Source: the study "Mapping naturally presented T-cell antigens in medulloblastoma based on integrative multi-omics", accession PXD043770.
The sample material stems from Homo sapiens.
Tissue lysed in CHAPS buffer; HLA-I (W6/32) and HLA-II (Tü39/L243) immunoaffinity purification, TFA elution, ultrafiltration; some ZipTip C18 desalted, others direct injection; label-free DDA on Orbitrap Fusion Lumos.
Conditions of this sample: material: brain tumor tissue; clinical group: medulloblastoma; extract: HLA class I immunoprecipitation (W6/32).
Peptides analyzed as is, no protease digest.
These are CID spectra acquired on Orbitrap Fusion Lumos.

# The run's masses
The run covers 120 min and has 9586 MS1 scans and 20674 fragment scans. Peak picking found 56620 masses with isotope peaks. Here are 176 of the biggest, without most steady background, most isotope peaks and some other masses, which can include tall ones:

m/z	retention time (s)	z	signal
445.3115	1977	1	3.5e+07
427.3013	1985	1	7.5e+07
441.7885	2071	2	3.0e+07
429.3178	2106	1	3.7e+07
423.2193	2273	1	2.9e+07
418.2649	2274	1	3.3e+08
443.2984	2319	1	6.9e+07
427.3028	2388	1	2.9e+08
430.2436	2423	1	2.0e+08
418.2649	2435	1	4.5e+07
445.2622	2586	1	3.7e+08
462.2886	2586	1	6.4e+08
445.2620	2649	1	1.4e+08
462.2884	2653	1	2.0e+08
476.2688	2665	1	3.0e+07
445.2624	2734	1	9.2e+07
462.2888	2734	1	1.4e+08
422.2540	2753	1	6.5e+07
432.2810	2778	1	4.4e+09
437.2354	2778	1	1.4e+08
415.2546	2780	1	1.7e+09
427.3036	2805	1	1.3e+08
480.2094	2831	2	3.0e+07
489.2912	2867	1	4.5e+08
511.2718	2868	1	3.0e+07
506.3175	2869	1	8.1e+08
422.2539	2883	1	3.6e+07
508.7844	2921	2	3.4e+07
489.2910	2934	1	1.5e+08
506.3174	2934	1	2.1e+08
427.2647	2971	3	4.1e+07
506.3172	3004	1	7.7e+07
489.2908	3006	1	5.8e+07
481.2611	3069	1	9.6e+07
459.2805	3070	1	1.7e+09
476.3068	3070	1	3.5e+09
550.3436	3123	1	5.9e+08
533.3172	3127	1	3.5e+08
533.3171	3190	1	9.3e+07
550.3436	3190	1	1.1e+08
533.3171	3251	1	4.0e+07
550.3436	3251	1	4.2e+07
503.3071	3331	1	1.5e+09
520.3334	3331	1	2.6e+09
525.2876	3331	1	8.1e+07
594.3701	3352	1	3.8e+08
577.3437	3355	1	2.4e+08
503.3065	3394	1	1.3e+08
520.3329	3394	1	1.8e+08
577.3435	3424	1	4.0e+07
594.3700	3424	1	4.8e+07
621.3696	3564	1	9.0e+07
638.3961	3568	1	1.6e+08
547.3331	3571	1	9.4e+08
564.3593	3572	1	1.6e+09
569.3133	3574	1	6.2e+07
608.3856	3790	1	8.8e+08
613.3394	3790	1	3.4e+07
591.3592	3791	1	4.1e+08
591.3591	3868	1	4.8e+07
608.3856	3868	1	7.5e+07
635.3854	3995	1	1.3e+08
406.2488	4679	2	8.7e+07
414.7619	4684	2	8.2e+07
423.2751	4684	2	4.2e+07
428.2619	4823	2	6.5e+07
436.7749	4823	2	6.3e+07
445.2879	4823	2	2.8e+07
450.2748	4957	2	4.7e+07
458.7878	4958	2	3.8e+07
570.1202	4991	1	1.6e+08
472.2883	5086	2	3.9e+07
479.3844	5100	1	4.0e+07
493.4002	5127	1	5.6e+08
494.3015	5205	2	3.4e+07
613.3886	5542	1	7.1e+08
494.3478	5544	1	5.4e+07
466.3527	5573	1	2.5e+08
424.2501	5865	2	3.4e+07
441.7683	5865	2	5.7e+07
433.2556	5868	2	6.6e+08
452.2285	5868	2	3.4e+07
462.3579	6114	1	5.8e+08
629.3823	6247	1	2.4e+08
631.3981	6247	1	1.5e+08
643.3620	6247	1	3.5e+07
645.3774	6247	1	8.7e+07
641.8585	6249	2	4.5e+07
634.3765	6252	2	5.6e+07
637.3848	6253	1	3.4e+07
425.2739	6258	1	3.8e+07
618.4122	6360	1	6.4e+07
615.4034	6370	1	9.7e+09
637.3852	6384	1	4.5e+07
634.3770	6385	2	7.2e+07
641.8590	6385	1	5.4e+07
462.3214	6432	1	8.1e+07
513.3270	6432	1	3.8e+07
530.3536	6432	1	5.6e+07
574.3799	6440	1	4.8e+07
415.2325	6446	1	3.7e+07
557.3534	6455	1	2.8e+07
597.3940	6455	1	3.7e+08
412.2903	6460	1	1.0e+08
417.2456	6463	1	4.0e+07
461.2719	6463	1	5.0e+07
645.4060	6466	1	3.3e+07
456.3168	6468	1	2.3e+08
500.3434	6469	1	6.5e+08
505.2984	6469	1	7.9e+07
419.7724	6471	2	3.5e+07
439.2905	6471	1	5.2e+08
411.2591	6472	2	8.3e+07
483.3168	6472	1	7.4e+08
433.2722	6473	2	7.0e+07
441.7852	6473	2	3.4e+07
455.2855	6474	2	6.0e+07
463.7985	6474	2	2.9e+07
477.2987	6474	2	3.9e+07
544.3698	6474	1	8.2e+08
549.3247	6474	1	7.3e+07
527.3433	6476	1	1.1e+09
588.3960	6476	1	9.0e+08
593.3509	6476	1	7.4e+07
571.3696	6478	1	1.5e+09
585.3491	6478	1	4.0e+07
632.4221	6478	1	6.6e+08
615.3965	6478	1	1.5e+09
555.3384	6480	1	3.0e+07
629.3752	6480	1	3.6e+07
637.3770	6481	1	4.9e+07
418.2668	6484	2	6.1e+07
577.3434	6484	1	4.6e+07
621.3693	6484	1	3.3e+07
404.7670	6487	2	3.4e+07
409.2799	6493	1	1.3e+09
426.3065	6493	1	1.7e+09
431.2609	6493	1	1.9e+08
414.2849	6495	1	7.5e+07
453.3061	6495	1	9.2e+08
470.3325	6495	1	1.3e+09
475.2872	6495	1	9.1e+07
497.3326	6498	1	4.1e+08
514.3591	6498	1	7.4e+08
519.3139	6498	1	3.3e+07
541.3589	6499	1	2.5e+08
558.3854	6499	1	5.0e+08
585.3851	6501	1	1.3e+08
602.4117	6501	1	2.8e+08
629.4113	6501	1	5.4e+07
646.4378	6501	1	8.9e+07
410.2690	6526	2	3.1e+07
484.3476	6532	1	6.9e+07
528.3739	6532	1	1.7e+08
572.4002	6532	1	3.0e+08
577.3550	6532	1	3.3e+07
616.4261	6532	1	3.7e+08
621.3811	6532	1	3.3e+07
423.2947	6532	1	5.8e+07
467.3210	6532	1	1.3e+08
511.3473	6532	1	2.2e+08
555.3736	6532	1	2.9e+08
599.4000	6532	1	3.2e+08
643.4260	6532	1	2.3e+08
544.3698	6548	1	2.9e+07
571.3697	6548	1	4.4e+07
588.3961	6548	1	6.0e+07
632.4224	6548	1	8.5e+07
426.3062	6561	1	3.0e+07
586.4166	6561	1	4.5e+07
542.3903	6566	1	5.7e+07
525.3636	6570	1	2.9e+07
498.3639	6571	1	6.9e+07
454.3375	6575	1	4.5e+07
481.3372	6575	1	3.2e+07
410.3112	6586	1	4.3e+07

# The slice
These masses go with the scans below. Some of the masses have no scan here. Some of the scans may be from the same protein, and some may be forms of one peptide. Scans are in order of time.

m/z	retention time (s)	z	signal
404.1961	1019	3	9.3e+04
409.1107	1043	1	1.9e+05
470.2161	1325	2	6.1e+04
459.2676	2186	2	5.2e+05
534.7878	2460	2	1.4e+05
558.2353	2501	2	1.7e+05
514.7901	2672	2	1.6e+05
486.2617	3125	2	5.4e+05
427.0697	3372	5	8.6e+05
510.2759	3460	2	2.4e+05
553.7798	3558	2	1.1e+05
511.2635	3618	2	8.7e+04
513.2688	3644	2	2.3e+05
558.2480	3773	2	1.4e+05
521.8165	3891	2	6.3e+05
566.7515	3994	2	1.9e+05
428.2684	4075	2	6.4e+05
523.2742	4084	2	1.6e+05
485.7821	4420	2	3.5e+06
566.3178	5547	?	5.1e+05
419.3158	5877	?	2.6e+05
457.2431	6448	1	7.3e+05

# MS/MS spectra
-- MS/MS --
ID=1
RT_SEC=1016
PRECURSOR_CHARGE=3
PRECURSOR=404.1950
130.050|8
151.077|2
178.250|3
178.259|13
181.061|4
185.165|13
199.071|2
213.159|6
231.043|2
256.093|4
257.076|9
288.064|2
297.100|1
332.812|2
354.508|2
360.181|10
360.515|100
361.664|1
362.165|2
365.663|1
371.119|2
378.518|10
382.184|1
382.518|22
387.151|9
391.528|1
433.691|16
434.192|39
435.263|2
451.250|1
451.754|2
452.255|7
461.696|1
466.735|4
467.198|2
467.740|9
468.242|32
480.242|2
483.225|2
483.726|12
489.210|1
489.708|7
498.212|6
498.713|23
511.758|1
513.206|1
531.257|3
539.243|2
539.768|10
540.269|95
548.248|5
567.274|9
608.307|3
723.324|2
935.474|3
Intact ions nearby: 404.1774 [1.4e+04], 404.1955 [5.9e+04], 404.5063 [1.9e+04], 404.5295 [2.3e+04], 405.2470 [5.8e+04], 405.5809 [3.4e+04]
Ranked matches: no peptide assigned

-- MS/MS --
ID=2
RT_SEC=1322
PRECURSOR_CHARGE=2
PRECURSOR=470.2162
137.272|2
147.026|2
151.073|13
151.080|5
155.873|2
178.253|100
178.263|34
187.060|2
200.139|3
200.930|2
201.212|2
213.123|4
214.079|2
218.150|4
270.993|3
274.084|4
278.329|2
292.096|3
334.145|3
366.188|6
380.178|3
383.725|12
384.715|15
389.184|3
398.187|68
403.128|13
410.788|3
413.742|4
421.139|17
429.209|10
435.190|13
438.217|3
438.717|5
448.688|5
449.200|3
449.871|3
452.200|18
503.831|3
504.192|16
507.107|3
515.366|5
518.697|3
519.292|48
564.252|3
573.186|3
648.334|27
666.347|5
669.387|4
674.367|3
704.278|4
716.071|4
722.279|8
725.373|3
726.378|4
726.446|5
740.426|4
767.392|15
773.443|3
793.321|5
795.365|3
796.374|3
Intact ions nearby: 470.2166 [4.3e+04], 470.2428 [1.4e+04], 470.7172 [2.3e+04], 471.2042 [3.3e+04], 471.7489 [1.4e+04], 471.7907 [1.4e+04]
Ranked matches:
#1 GSM(ox)EPGFAK - 0.99
Protein: Kelch-like protein 11 (KLHL11, Q9NVR0)
Assigned peaks: {"y2-H2O+": 200.139, "y2+": 218.150, "b3-H2O+": 274.084, "b3+": 292.096, "y7-CH4SO++": 366.188, "y7-H2O++": 389.184, "y7++": 398.187, "b4-H2O+": 403.128, "b4+": 421.139, "parent-CH4SO++": 438.217, "y5+": 519.292, "y6+": 648.334, "b7+": 722.279, "b8+": 793.321, "y7+": 795.365}

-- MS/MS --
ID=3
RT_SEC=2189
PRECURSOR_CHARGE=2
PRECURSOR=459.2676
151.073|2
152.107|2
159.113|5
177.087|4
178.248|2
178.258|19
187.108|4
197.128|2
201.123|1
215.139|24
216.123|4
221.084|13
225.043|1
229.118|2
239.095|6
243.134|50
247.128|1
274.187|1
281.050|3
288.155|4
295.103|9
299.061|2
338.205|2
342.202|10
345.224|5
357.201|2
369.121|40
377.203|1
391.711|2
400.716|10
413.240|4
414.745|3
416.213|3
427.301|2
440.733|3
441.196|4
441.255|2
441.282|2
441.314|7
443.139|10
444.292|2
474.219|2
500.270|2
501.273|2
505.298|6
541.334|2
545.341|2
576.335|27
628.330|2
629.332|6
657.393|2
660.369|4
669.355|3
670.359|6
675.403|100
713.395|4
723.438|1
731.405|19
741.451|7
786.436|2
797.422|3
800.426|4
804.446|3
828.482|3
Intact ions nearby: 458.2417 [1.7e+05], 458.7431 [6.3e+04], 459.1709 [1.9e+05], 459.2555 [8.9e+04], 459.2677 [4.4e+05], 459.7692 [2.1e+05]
Ranked matches:
#1 LEVAKSLSA - 0.99
Protein: Retrotransposon-derived protein PEG10 (PEG10, Q86TG7)
Assigned peaks: {"y2+": 177.087, "internal-SL": 201.123, "a2+": 215.139, "internal-EV": 229.118, "b2+": 243.134, "internal-SLS": 288.155, "y7++": 338.205, "b3+": 342.202, "y4+": 377.203, "b4+": 413.240, "b8++": 414.745, "y5+": 505.298, "b5+": 541.334, "y6+": 576.335, "y7-H2O+": 657.393, "y7+": 675.403, "b7-H2O+": 723.438, "b7+": 741.451, "y8-H2O+": 786.436, "y8+": 804.446, "b8+": 828.482}

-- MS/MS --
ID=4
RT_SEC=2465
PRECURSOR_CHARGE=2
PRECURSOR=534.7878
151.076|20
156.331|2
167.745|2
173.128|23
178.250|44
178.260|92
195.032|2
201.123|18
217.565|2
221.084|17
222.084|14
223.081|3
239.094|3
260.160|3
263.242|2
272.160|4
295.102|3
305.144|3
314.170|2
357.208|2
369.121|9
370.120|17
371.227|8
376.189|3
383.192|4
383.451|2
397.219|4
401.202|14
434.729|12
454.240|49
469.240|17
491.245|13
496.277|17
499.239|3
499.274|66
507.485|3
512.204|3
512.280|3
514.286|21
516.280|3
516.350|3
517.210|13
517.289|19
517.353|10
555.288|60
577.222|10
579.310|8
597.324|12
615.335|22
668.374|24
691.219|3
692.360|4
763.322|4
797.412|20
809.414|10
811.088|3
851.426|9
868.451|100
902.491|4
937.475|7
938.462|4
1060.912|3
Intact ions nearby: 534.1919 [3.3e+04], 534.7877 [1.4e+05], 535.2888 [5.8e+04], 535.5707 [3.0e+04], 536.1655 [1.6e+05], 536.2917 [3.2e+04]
Ranked matches:
#1 TVAEITGHQL - 0.99
Protein: Phytanoyl-CoA hydroxylase-interacting protein-like (PHYHIPL, Q96FC7)
Assigned peaks: {"a2+": 173.128, "b2+": 201.123, "y2+": 260.160, "b3+": 272.160, "internal-AEI": 314.170, "b4-H2O+": 383.192, "y3+": 397.219, "b4+": 401.202, "y8++": 434.729, "y4+": 454.240, "b9++": 469.240, "b5-H2O+": 496.277, "b5+": 514.286, "y5+": 555.288, "b6-H2O+": 597.324, "b6+": 615.335, "y6+": 668.374, "y7+": 797.412, "b8+": 809.414, "y8-NH3+": 851.426, "y8+": 868.451, "b9+": 937.475}

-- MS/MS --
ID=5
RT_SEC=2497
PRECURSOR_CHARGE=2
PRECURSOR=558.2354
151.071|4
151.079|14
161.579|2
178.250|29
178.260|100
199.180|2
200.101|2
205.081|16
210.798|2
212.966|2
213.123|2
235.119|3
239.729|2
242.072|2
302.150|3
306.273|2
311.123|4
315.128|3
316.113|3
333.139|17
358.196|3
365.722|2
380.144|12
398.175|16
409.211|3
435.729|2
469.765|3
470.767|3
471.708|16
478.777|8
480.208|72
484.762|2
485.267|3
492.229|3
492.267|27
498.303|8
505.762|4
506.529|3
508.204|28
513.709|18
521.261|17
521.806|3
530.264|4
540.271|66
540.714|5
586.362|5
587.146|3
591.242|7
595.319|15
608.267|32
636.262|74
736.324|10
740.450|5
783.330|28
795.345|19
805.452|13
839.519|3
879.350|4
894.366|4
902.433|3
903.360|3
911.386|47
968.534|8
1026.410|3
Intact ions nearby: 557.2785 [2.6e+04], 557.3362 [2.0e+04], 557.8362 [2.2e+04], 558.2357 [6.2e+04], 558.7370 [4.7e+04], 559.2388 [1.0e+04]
Ranked matches:
#1 SEYQQFQDA - 0.99
Protein: Tubulin beta-1 chain (TUBB1, Q9H4B7)
Assigned peaks: {"y2+": 205.081, "y3-H2O+": 315.128, "y3-NH3+": 316.113, "y3+": 333.139, "b3+": 380.144, "y4+": 480.208, "b4+": 508.204, "y5-NH3+": 591.242, "y5+": 608.267, "b5+": 636.262, "y6+": 736.324, "b6+": 783.330, "b7-NH3+": 894.366, "b7+": 911.386, "b8+": 1026.410}

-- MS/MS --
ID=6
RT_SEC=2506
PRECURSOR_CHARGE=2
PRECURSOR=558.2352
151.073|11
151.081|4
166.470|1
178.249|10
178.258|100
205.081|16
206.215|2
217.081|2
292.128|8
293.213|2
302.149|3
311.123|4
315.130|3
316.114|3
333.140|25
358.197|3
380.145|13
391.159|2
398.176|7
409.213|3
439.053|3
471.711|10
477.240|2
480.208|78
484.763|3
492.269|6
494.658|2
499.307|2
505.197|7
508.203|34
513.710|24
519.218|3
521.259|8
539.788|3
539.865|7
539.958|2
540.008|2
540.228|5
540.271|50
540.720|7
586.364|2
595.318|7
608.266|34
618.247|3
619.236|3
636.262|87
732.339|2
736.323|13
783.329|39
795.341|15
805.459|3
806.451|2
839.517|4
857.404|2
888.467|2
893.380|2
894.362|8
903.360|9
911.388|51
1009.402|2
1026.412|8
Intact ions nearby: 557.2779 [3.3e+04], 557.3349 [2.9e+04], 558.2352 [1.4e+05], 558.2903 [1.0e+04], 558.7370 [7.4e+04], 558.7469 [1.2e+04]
The same precursor as scan 5 and at about the same time. The peaks in common include that scan's b6+, b7+, b8+, y2+, y3+, y4+, y5+ and y6+.
Ranked matches:
#1 SEYQQFQDA - 0.99
Protein: Tubulin beta-1 chain (TUBB1, Q9H4B7)
Assigned peaks: {"y2+": 205.081, "b2+": 217.081, "internal-YQ": 292.128, "y3-H2O+": 315.130, "y3-NH3+": 316.114, "y3+": 333.140, "b3+": 380.145, "internal-FQD": 391.159, "y4+": 480.208, "b4+": 508.203, "internal-QFQD": 519.218, "y5+": 608.266, "b5-H2O+": 618.247, "b5-NH3+": 619.236, "b5+": 636.262, "y6+": 736.323, "b6+": 783.329, "b7-H2O+": 893.380, "b7-NH3+": 894.362, "b7+": 911.388, "b8+": 1026.412}

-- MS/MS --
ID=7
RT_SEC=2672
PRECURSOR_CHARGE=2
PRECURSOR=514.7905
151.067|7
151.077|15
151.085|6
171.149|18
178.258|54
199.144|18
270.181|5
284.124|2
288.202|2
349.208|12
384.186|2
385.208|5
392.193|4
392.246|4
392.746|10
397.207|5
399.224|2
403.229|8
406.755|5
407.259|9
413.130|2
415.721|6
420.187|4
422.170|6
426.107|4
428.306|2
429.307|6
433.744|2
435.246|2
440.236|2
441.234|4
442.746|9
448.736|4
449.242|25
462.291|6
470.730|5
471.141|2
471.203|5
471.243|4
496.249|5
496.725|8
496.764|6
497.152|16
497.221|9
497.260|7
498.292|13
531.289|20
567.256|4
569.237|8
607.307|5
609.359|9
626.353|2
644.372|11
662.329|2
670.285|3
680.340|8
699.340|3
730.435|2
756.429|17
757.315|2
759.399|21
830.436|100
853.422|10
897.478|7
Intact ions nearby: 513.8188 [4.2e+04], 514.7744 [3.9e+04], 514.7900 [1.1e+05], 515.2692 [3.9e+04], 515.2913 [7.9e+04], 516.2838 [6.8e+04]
Ranked matches:
#1 VVADIQDRI - 0.99
Protein: Male-enhanced antigen 1 (MEA1, Q16626)
Assigned peaks: {"a2+": 171.149, "b2+": 199.144, "b3+": 270.181, "y2+": 288.202, "b4+": 385.208, "internal-VADI": 399.224, "y3+": 403.229, "y7++": 415.721, "b8-H2O++": 440.236, "b8++": 449.242, "b5+": 498.292, "y4+": 531.289, "b6+": 626.353, "y5+": 644.372, "y6+": 759.399, "y7+": 830.436, "b8+": 897.478}
Further peaks fit a co-eluting peptide: ASLSTFQQM(ox) (2+), giving y3+ 422.170, y4+ 569.237, b6+ 607.307, y5+ 670.285, y6+ 757.315

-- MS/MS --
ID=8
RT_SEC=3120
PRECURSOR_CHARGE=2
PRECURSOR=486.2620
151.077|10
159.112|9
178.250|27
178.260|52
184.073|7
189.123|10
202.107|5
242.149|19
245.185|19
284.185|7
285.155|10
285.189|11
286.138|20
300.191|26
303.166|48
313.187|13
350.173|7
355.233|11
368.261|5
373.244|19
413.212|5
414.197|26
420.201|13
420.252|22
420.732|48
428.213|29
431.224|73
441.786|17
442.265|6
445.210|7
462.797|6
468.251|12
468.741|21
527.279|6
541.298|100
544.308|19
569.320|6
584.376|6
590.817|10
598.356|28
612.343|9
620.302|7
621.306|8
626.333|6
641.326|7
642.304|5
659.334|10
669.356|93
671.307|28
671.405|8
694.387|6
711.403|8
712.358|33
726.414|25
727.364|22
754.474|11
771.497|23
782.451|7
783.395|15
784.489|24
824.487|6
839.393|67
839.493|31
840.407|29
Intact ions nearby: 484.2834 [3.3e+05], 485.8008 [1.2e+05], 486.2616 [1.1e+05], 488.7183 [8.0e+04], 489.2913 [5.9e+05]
Ranked matches:
#1 LQADLQNGL - 0.99
Protein: Calcium-transporting ATPase type 2C member 1 (ATP2C1, P98194)
Assigned peaks: {"y2+": 189.123, "b2+": 242.149, "y3-H2O+": 285.155, "a3+": 285.189, "y3-NH3+": 286.138, "y3+": 303.166, "b3+": 313.187, "y4-H2O+": 413.212, "y4-NH3+": 414.197, "b4+": 428.213, "y4+": 431.224, "y5-NH3+": 527.279, "b5+": 541.298, "y5+": 544.308, "y6-H2O+": 641.326, "y6-NH3+": 642.304, "y6+": 659.334, "b6+": 669.356, "y7-H2O+": 712.358, "b7+": 783.395}
Further peaks fit a co-eluting peptide: KLAEGVQLL (2+), giving y2+ 245.185, y3+ 373.244, b4+ 442.265, b6+ 598.356, b7+ 726.414, b8+ 839.493

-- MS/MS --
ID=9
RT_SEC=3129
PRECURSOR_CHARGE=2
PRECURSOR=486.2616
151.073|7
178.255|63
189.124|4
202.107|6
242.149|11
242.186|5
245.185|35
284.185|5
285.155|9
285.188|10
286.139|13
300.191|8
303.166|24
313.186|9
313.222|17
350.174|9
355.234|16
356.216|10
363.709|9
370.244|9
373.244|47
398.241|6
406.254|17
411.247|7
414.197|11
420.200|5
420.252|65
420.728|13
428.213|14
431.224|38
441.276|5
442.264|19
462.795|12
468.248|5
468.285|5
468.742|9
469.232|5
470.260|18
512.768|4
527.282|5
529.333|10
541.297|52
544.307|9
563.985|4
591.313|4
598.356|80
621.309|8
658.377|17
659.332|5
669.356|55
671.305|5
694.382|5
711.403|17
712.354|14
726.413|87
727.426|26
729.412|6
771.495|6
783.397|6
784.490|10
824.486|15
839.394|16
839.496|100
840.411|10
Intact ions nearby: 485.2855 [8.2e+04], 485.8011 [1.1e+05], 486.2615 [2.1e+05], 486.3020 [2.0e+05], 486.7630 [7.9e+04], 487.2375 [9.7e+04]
The same precursor as scan 8 and at about the same time. The peaks in common include scan 8's b5+, b6+, b7+, y2+, y3+, y4+, y5+ and y6+.
Ranked matches:
#1 LQADLQNGL - 0.99
Protein: Calcium-transporting ATPase type 2C member 1 (ATP2C1, P98194)
Assigned peaks: {"y2+": 189.124, "b2+": 242.149, "y3-H2O+": 285.155, "a3+": 285.188, "y3-NH3+": 286.139, "y3+": 303.166, "b3+": 313.186, "y4-NH3+": 414.197, "b4+": 428.213, "y4+": 431.224, "y5-NH3+": 527.282, "b5+": 541.297, "y5+": 544.307, "y6+": 659.332, "b6+": 669.356, "y7-H2O+": 712.354, "b7+": 783.397, "b8+": 840.411}
Further peaks fit a co-eluting peptide: KLAEGVQLL (2+), giving b2+ 242.186, y2+ 245.185, b3+ 313.222, y3+ 373.244, b4+ 442.264, y5+ 529.333, b6+ 598.356, y6+ 658.377, b7+ 726.413, y7+ 729.412, b8+ 839.496

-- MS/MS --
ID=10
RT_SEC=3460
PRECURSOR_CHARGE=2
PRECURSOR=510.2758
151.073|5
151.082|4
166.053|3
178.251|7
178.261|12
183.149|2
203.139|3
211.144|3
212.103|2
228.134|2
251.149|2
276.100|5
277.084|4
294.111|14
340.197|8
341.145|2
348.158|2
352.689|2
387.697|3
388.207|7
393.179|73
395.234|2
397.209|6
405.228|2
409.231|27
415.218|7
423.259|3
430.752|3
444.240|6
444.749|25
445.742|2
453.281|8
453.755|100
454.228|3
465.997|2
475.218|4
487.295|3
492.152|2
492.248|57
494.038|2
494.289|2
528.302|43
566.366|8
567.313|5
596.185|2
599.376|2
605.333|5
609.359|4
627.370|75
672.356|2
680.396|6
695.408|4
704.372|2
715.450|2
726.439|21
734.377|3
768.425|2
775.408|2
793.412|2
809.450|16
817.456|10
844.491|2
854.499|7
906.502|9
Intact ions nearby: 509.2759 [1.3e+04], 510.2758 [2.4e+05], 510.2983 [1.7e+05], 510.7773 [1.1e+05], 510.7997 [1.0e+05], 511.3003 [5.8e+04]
Ranked matches:
#1 TAIEIVVQM(ox) - 0.99
Protein: Phosphoglucomutase-like protein 5 (PGM5, Q15124)
Assigned peaks: {"y1+": 166.053, "internal-VQ": 228.134, "y2-H2O+": 276.100, "y2-NH3+": 277.084, "y2+": 294.111, "y3+": 393.179, "b4-H2O+": 397.209, "b4+": 415.218, "y4-NH3+": 475.218, "y4+": 492.248, "b5+": 528.302, "a6+": 599.376, "y5+": 605.333, "b6-H2O+": 609.359, "b6+": 627.370, "b7+": 726.439, "y6+": 734.377, "b8+": 854.499}
Further peaks fit a co-eluting peptide: IPNEIIHAL (2+), giving y2+ 203.139, b2+ 211.144, y3+ 340.197, y4+ 453.281, b4+ 454.228, y5+ 566.366, b5+ 567.313, b6+ 680.396, y6+ 695.408, y7+ 809.450, b7+ 817.456, y8+ 906.502

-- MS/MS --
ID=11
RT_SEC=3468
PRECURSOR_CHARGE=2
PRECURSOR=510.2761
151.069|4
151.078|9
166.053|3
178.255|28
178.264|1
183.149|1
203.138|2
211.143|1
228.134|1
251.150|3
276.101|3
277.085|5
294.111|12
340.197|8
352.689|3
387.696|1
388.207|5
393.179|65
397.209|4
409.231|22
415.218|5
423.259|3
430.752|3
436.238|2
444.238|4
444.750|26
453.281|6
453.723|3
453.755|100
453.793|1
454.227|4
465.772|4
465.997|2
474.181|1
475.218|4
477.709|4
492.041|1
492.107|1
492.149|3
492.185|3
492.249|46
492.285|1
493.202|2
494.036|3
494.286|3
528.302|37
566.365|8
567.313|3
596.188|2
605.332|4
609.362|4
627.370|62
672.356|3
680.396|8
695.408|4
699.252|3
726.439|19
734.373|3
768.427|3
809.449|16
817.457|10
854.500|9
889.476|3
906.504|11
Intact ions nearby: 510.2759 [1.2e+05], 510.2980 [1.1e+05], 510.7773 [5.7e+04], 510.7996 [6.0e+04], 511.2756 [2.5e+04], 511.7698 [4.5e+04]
Same precursor as scan 10 and at about the same time. Recurring here: that scan's b7+, b8+, y1+, y2+, y3+, y4+, y5+ and y6+.
Ranked matches:
#1 TAIEIVVQM(ox) - 0.99
Protein: Phosphoglucomutase-like protein 5 (PGM5, Q15124)
Assigned peaks: {"y1+": 166.053, "internal-VQ": 228.134, "y2-H2O+": 276.101, "y2-NH3+": 277.085, "y2+": 294.111, "y3+": 393.179, "b4-H2O+": 397.209, "b4+": 415.218, "y4-NH3+": 475.218, "y4+": 492.249, "b5+": 528.302, "y5+": 605.332, "b6-H2O+": 609.362, "b6+": 627.370, "b7+": 726.439, "y6+": 734.373, "b8+": 854.500}
Further peaks fit a co-eluting peptide: IPNEIIHAL (2+), giving y2+ 203.138, b2+ 211.143, y3+ 340.197, y4+ 453.281, b4+ 454.227, y5+ 566.365, b5+ 567.313, b6+ 680.396, y6+ 695.408, y7+ 809.449, b7+ 817.457, y8+ 906.504

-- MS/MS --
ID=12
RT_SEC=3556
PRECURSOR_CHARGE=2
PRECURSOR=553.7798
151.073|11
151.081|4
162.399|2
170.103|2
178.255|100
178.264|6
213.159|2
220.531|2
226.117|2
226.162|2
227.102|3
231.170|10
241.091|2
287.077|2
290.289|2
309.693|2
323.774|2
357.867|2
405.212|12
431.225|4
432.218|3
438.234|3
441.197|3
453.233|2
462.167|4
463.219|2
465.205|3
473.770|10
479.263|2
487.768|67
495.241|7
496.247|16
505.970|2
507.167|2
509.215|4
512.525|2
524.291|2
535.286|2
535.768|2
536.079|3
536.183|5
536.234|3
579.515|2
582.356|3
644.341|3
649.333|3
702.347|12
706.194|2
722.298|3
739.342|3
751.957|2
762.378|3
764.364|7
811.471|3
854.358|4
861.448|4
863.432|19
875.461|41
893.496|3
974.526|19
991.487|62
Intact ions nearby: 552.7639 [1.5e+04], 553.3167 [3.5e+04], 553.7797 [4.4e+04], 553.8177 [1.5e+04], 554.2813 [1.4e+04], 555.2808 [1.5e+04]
Ranked matches:
#1 KEFPFDVQP - 0.99
Protein: Axin interactor, dorsalization-associated protein (AIDA, Q96BJ3)
Assigned peaks: {"y2-H2O+": 226.117, "y2-NH3+": 227.102, "b3+": 405.212, "b7++": 432.218, "y4-NH3+": 441.197, "b8++": 496.247, "b5+": 649.333, "y6+": 702.347, "b6+": 764.364, "b7+": 863.432, "b8+": 991.487}

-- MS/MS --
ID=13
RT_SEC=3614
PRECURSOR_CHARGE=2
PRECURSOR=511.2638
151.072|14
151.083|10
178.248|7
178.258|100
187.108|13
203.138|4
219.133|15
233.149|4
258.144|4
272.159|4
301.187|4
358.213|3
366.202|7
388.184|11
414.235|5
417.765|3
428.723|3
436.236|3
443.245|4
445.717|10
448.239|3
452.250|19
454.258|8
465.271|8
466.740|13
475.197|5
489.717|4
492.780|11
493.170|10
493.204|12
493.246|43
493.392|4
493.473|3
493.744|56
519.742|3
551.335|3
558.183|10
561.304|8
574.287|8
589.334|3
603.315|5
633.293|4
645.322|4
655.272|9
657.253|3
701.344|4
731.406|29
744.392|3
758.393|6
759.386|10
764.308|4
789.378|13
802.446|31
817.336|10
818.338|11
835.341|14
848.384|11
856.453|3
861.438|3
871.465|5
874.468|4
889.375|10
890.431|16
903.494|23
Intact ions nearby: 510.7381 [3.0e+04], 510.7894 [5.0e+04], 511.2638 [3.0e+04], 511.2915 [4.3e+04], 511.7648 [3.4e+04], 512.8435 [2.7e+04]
Ranked matches:
#1 FPLSESQTL - 0.90
Protein: GON-4-like protein (GON4L, Q3T8J9) (or a close relative)
Assigned peaks: {"y2+": 233.149, "b3+": 358.213, "y4+": 448.239, "b5+": 574.287, "y7-H2O+": 759.386, "b7+": 789.378, "b8+": 890.431}

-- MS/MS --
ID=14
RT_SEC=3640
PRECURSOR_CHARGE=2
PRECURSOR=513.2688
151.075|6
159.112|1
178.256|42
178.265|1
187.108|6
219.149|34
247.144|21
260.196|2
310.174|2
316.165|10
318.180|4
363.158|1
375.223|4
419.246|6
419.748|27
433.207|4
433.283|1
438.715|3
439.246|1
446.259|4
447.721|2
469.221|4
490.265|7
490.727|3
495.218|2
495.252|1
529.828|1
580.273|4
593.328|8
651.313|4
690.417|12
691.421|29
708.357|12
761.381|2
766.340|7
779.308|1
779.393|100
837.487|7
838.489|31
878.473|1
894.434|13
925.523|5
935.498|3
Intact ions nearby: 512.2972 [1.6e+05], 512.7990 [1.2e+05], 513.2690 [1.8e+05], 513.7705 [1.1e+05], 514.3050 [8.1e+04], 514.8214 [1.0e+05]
Ranked matches:
#1 FVADFADKL - 0.99
Protein: ATP synthase peripheral stalk subunit b, mitochondrial (ATP5PB, P24539)
Assigned peaks: {"a2+": 219.149, "b2+": 247.144, "y2+": 260.196, "b3+": 318.180, "y3+": 375.223, "b4+": 433.207, "b8-H2O++": 438.715, "y4+": 446.259, "b8++": 447.721, "b5+": 580.273, "y5+": 593.328, "b6+": 651.313, "y6+": 708.357, "y7-H2O+": 761.381, "b7+": 766.340, "y7+": 779.393, "b8+": 894.434}

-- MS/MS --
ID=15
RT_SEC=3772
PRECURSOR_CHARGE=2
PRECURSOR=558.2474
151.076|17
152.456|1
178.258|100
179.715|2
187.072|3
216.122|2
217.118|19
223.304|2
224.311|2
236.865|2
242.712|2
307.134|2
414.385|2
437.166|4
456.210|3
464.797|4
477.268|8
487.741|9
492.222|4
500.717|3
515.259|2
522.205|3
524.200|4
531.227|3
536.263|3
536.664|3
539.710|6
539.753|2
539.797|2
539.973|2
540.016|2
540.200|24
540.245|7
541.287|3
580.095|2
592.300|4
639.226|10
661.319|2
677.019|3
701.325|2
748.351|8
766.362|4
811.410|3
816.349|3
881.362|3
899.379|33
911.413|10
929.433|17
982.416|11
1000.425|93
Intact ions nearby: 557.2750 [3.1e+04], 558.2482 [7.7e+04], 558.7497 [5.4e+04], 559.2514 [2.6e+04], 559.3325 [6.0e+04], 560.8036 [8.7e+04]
Ranked matches:
#1 GEYSSDFLTP - 0.99
Protein: Nuclear receptor subfamily 4 group A member 2 (NR4A2, P43354)
Assigned peaks: {"b2+": 187.072, "y2+": 217.118, "b4+": 437.166, "y4+": 477.268, "b5+": 524.200, "y5+": 592.300, "b6+": 639.226, "y6-H2O+": 661.319, "y7-H2O+": 748.351, "y7+": 766.362, "b8-H2O+": 881.362, "b8+": 899.379, "y8-H2O+": 911.413, "y8+": 929.433, "b9-H2O+": 982.416, "b9+": 1000.425}

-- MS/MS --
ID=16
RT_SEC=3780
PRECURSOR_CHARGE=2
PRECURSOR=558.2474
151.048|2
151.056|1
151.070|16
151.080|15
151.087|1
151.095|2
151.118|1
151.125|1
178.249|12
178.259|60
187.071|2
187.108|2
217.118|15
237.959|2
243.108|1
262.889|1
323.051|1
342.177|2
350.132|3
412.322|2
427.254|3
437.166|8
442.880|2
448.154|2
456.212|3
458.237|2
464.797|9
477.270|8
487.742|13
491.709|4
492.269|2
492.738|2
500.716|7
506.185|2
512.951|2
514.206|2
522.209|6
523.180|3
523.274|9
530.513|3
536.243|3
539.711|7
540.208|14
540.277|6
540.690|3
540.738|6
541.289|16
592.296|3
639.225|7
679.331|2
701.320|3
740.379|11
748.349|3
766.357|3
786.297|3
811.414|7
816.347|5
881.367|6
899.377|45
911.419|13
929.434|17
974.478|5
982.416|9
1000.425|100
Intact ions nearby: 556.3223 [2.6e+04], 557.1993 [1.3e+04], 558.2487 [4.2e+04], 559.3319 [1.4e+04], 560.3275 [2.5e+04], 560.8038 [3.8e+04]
Same precursor as scan 15 and at about the same time. The peaks in common include scan 15's b4+, b6+, b8+, b9+, y2+, y4+, y5+ and y7+.
Ranked matches:
#1 GEYSSDFLTP - 0.99
Protein: Nuclear receptor subfamily 4 group A member 2 (NR4A2, P43354)
Assigned peaks: {"b2+": 187.071, "y2+": 217.118, "b3+": 350.132, "b4+": 437.166, "y4+": 477.270, "b5-H2O+": 506.185, "y5+": 592.296, "b6+": 639.225, "y6+": 679.331, "y7-H2O+": 748.349, "y7+": 766.357, "b7+": 786.297, "b8-H2O+": 881.367, "b8+": 899.377, "y8-H2O+": 911.419, "b9-H2O+": 982.416, "b9+": 1000.425}

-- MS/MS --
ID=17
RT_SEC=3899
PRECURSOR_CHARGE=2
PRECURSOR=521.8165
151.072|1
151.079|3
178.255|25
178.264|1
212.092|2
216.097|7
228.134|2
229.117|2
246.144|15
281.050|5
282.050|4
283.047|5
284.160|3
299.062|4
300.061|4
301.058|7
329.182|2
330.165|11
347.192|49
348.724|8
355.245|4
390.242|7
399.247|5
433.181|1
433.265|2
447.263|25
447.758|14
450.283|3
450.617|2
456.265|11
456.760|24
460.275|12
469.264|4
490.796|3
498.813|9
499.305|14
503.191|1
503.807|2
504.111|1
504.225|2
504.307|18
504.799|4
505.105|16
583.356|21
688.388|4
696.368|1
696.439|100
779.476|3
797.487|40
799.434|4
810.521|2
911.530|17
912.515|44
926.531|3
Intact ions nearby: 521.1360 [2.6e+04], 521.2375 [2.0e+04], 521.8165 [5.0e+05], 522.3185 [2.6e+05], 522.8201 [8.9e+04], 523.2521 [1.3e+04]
Ranked matches:
#1 RVVDLITNL - 0.99
Protein: E3 ubiquitin-protein ligase HUWE1 (HUWE1, Q7Z6Z7)
Assigned peaks: {"internal-TN": 216.097, "y2-H2O+": 228.134, "y2-NH3+": 229.117, "y2+": 246.144, "y3-H2O+": 329.182, "y3-NH3+": 330.165, "y3+": 347.192, "b6++": 348.724, "b3+": 355.245, "b7-H2O++": 390.242, "b7++": 399.247, "b8-H2O++": 447.263, "b8-NH3++": 447.758, "b8++": 456.265, "y4+": 460.275, "b5+": 583.356, "y6+": 688.388, "b6+": 696.439, "b7-H2O+": 779.476, "b7+": 797.487, "b8+": 911.530}

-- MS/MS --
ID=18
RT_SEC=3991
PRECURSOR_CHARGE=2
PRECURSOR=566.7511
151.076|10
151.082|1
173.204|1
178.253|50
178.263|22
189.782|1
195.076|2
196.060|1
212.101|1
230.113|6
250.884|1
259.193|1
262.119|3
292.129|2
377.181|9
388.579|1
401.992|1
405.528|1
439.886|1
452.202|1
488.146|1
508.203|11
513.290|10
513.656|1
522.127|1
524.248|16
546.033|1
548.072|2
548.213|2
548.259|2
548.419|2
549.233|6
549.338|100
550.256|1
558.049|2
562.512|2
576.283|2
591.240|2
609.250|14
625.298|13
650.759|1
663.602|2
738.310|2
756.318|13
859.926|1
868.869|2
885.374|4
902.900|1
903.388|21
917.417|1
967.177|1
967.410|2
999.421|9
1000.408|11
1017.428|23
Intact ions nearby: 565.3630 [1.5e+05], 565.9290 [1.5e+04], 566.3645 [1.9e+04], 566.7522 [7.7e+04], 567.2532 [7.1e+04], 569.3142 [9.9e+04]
Ranked matches:
#1 SEYQTFFNP - 0.99
Protein: Prothrombin (F2, P00734)
Assigned peaks: {"y2-H2O+": 212.101, "y2+": 230.113, "y3+": 377.181, "b4+": 508.203, "y4+": 524.248, "b5-H2O+": 591.240, "b5+": 609.250, "y5+": 625.298, "b6-H2O+": 738.310, "b6+": 756.318, "b7-H2O+": 885.374, "b7+": 903.388, "b8-H2O+": 999.421, "b8-NH3+": 1000.408, "b8+": 1017.428}

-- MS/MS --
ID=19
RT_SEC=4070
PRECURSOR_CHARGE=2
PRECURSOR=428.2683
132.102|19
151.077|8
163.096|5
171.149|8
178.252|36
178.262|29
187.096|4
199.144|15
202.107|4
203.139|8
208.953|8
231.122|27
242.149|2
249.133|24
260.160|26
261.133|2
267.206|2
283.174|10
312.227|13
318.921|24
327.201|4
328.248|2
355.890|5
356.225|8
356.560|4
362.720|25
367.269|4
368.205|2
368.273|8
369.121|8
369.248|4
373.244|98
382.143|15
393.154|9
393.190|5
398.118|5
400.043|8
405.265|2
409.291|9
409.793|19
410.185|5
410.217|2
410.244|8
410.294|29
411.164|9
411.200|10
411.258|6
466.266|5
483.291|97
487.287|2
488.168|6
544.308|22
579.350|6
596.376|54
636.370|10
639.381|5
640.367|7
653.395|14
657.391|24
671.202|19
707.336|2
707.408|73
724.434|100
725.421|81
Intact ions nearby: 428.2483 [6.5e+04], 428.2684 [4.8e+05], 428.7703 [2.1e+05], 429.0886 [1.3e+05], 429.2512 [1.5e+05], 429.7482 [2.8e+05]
Ranked matches:
#1 VVIGNIGAL - 0.99
Protein: Interferon alpha-inducible protein 6 (IFI6, P09912)
Assigned peaks: {"y1+": 132.102, "a2+": 171.149, "b2+": 199.144, "y2+": 203.139, "y3-H2O+": 242.149, "y3+": 260.160, "b3+": 312.227, "b4+": 369.248, "y4+": 373.244, "b5-NH3+": 466.266, "b5+": 483.291, "y5+": 487.287, "y6+": 544.308, "b6-NH3+": 579.350, "b6+": 596.376, "b7-NH3+": 636.370, "y7-NH3+": 640.367, "b7+": 653.395, "y7+": 657.391, "b8-NH3+": 707.408, "b8+": 724.434}

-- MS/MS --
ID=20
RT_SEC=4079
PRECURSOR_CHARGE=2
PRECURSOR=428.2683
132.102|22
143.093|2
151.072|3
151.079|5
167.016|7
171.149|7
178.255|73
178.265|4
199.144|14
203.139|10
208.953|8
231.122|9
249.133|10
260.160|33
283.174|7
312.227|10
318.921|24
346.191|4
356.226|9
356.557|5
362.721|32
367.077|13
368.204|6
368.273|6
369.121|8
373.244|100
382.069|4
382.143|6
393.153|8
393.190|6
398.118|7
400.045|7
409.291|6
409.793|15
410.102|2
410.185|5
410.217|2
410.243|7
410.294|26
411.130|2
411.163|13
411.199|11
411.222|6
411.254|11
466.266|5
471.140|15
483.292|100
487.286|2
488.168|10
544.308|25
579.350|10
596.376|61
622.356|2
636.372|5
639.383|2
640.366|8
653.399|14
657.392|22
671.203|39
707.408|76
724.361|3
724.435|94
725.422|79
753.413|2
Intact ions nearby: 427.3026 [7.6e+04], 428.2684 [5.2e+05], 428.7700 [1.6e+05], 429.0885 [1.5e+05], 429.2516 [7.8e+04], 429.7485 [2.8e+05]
Same precursor as scan 19 and at about the same time. Shared peaks include scan 19's b8+, y1+, y2+, y3+, y4+, y5+, y6+ and y7+.
Ranked matches:
#1 VVIGNIGAL - 0.99
Protein: Interferon alpha-inducible protein 6 (IFI6, P09912)
Assigned peaks: {"y1+": 132.102, "a2+": 171.149, "b2+": 199.144, "y2+": 203.139, "y3+": 260.160, "b3+": 312.227, "y4+": 373.244, "b5-NH3+": 466.266, "b5+": 483.292, "y5+": 487.286, "y6+": 544.308, "b6-NH3+": 579.350, "b6+": 596.376, "b7-NH3+": 636.372, "y7-NH3+": 640.366, "b7+": 653.399, "y7+": 657.392, "b8-NH3+": 707.408, "b8+": 724.435}

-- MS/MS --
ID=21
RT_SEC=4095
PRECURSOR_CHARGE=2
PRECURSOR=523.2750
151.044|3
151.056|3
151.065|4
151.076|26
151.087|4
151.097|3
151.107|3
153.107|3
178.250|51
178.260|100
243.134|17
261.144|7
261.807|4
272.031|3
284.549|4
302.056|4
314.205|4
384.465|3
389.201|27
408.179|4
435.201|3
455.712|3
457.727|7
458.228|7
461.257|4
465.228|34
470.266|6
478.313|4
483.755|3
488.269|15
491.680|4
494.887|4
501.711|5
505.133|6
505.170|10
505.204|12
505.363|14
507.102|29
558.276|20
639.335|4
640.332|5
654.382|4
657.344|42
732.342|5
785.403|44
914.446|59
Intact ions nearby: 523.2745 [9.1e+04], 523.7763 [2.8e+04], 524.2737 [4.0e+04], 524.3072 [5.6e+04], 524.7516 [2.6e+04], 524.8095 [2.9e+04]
Ranked matches:
#1 TLVDEVQEL - 0.99
Protein: Phospholipid-transporting ATPase IA (ATP8A1, Q9Y2Q0)
Assigned peaks: {"y2-H2O+": 243.134, "y2+": 261.144, "b3+": 314.205, "y3+": 389.201, "y4-H2O+": 470.266, "y4+": 488.269, "b5+": 558.276, "b6-H2O+": 639.335, "b6+": 657.344, "y6+": 732.342, "b7+": 785.403, "b8+": 914.446}

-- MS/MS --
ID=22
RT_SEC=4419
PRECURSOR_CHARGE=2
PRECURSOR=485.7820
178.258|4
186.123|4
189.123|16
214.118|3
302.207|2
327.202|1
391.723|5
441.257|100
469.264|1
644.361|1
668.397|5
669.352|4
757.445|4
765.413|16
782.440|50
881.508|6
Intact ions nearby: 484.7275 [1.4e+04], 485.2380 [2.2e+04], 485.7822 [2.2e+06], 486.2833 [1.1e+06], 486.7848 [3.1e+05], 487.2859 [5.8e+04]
Ranked matches:
#1 NVIDNLIVA - 0.99
Protein: Interleukin enhancer-binding factor 2 (ILF2, Q12905)
Assigned peaks: {"a2+": 186.123, "y2+": 189.123, "b2+": 214.118, "y3+": 302.207, "b3+": 327.202, "y6+": 644.361, "b6+": 669.352, "y7+": 757.445, "b7-NH3+": 765.413, "b7+": 782.440, "b8+": 881.508}

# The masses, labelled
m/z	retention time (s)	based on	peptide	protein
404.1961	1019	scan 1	unknown	-
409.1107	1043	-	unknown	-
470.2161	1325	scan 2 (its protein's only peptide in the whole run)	GSM(ox)EPGFAK	KLHL11 (rests on one peptide)
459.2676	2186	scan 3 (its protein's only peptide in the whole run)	LEVAKSLSA	PEG10 (rests on one peptide)
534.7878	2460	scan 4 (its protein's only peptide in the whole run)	TVAEITGHQL	PHYHIPL (rests on one peptide)
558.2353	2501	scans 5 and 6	SEYQQFQDA	TUBB1
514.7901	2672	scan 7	VVADIQDRI	MEA1
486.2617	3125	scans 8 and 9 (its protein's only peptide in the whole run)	LQADLQNGL	ATP2C1 (rests on one peptide)
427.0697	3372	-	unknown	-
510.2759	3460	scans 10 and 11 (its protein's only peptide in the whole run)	TAIEIVVQM(ox)	PGM5 (rests on one peptide)
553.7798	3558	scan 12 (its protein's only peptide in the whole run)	KEFPFDVQP	AIDA (rests on one peptide)
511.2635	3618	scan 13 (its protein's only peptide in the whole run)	FPLSESQTL	GON4L (or a close relative) (rests on one peptide)
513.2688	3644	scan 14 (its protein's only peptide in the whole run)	FVADFADKL	ATP5PB (rests on one peptide)
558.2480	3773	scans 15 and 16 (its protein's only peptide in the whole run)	GEYSSDFLTP	NR4A2 (rests on one peptide)
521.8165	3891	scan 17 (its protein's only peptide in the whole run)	RVVDLITNL	HUWE1 (rests on one peptide)
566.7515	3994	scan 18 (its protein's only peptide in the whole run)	SEYQTFFNP	F2 (rests on one peptide)
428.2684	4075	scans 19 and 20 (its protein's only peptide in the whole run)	VVIGNIGAL	IFI6 (rests on one peptide)
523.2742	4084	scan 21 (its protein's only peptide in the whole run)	TLVDEVQEL	ATP8A1 (rests on one peptide)
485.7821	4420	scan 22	NVIDNLIVA	ILF2
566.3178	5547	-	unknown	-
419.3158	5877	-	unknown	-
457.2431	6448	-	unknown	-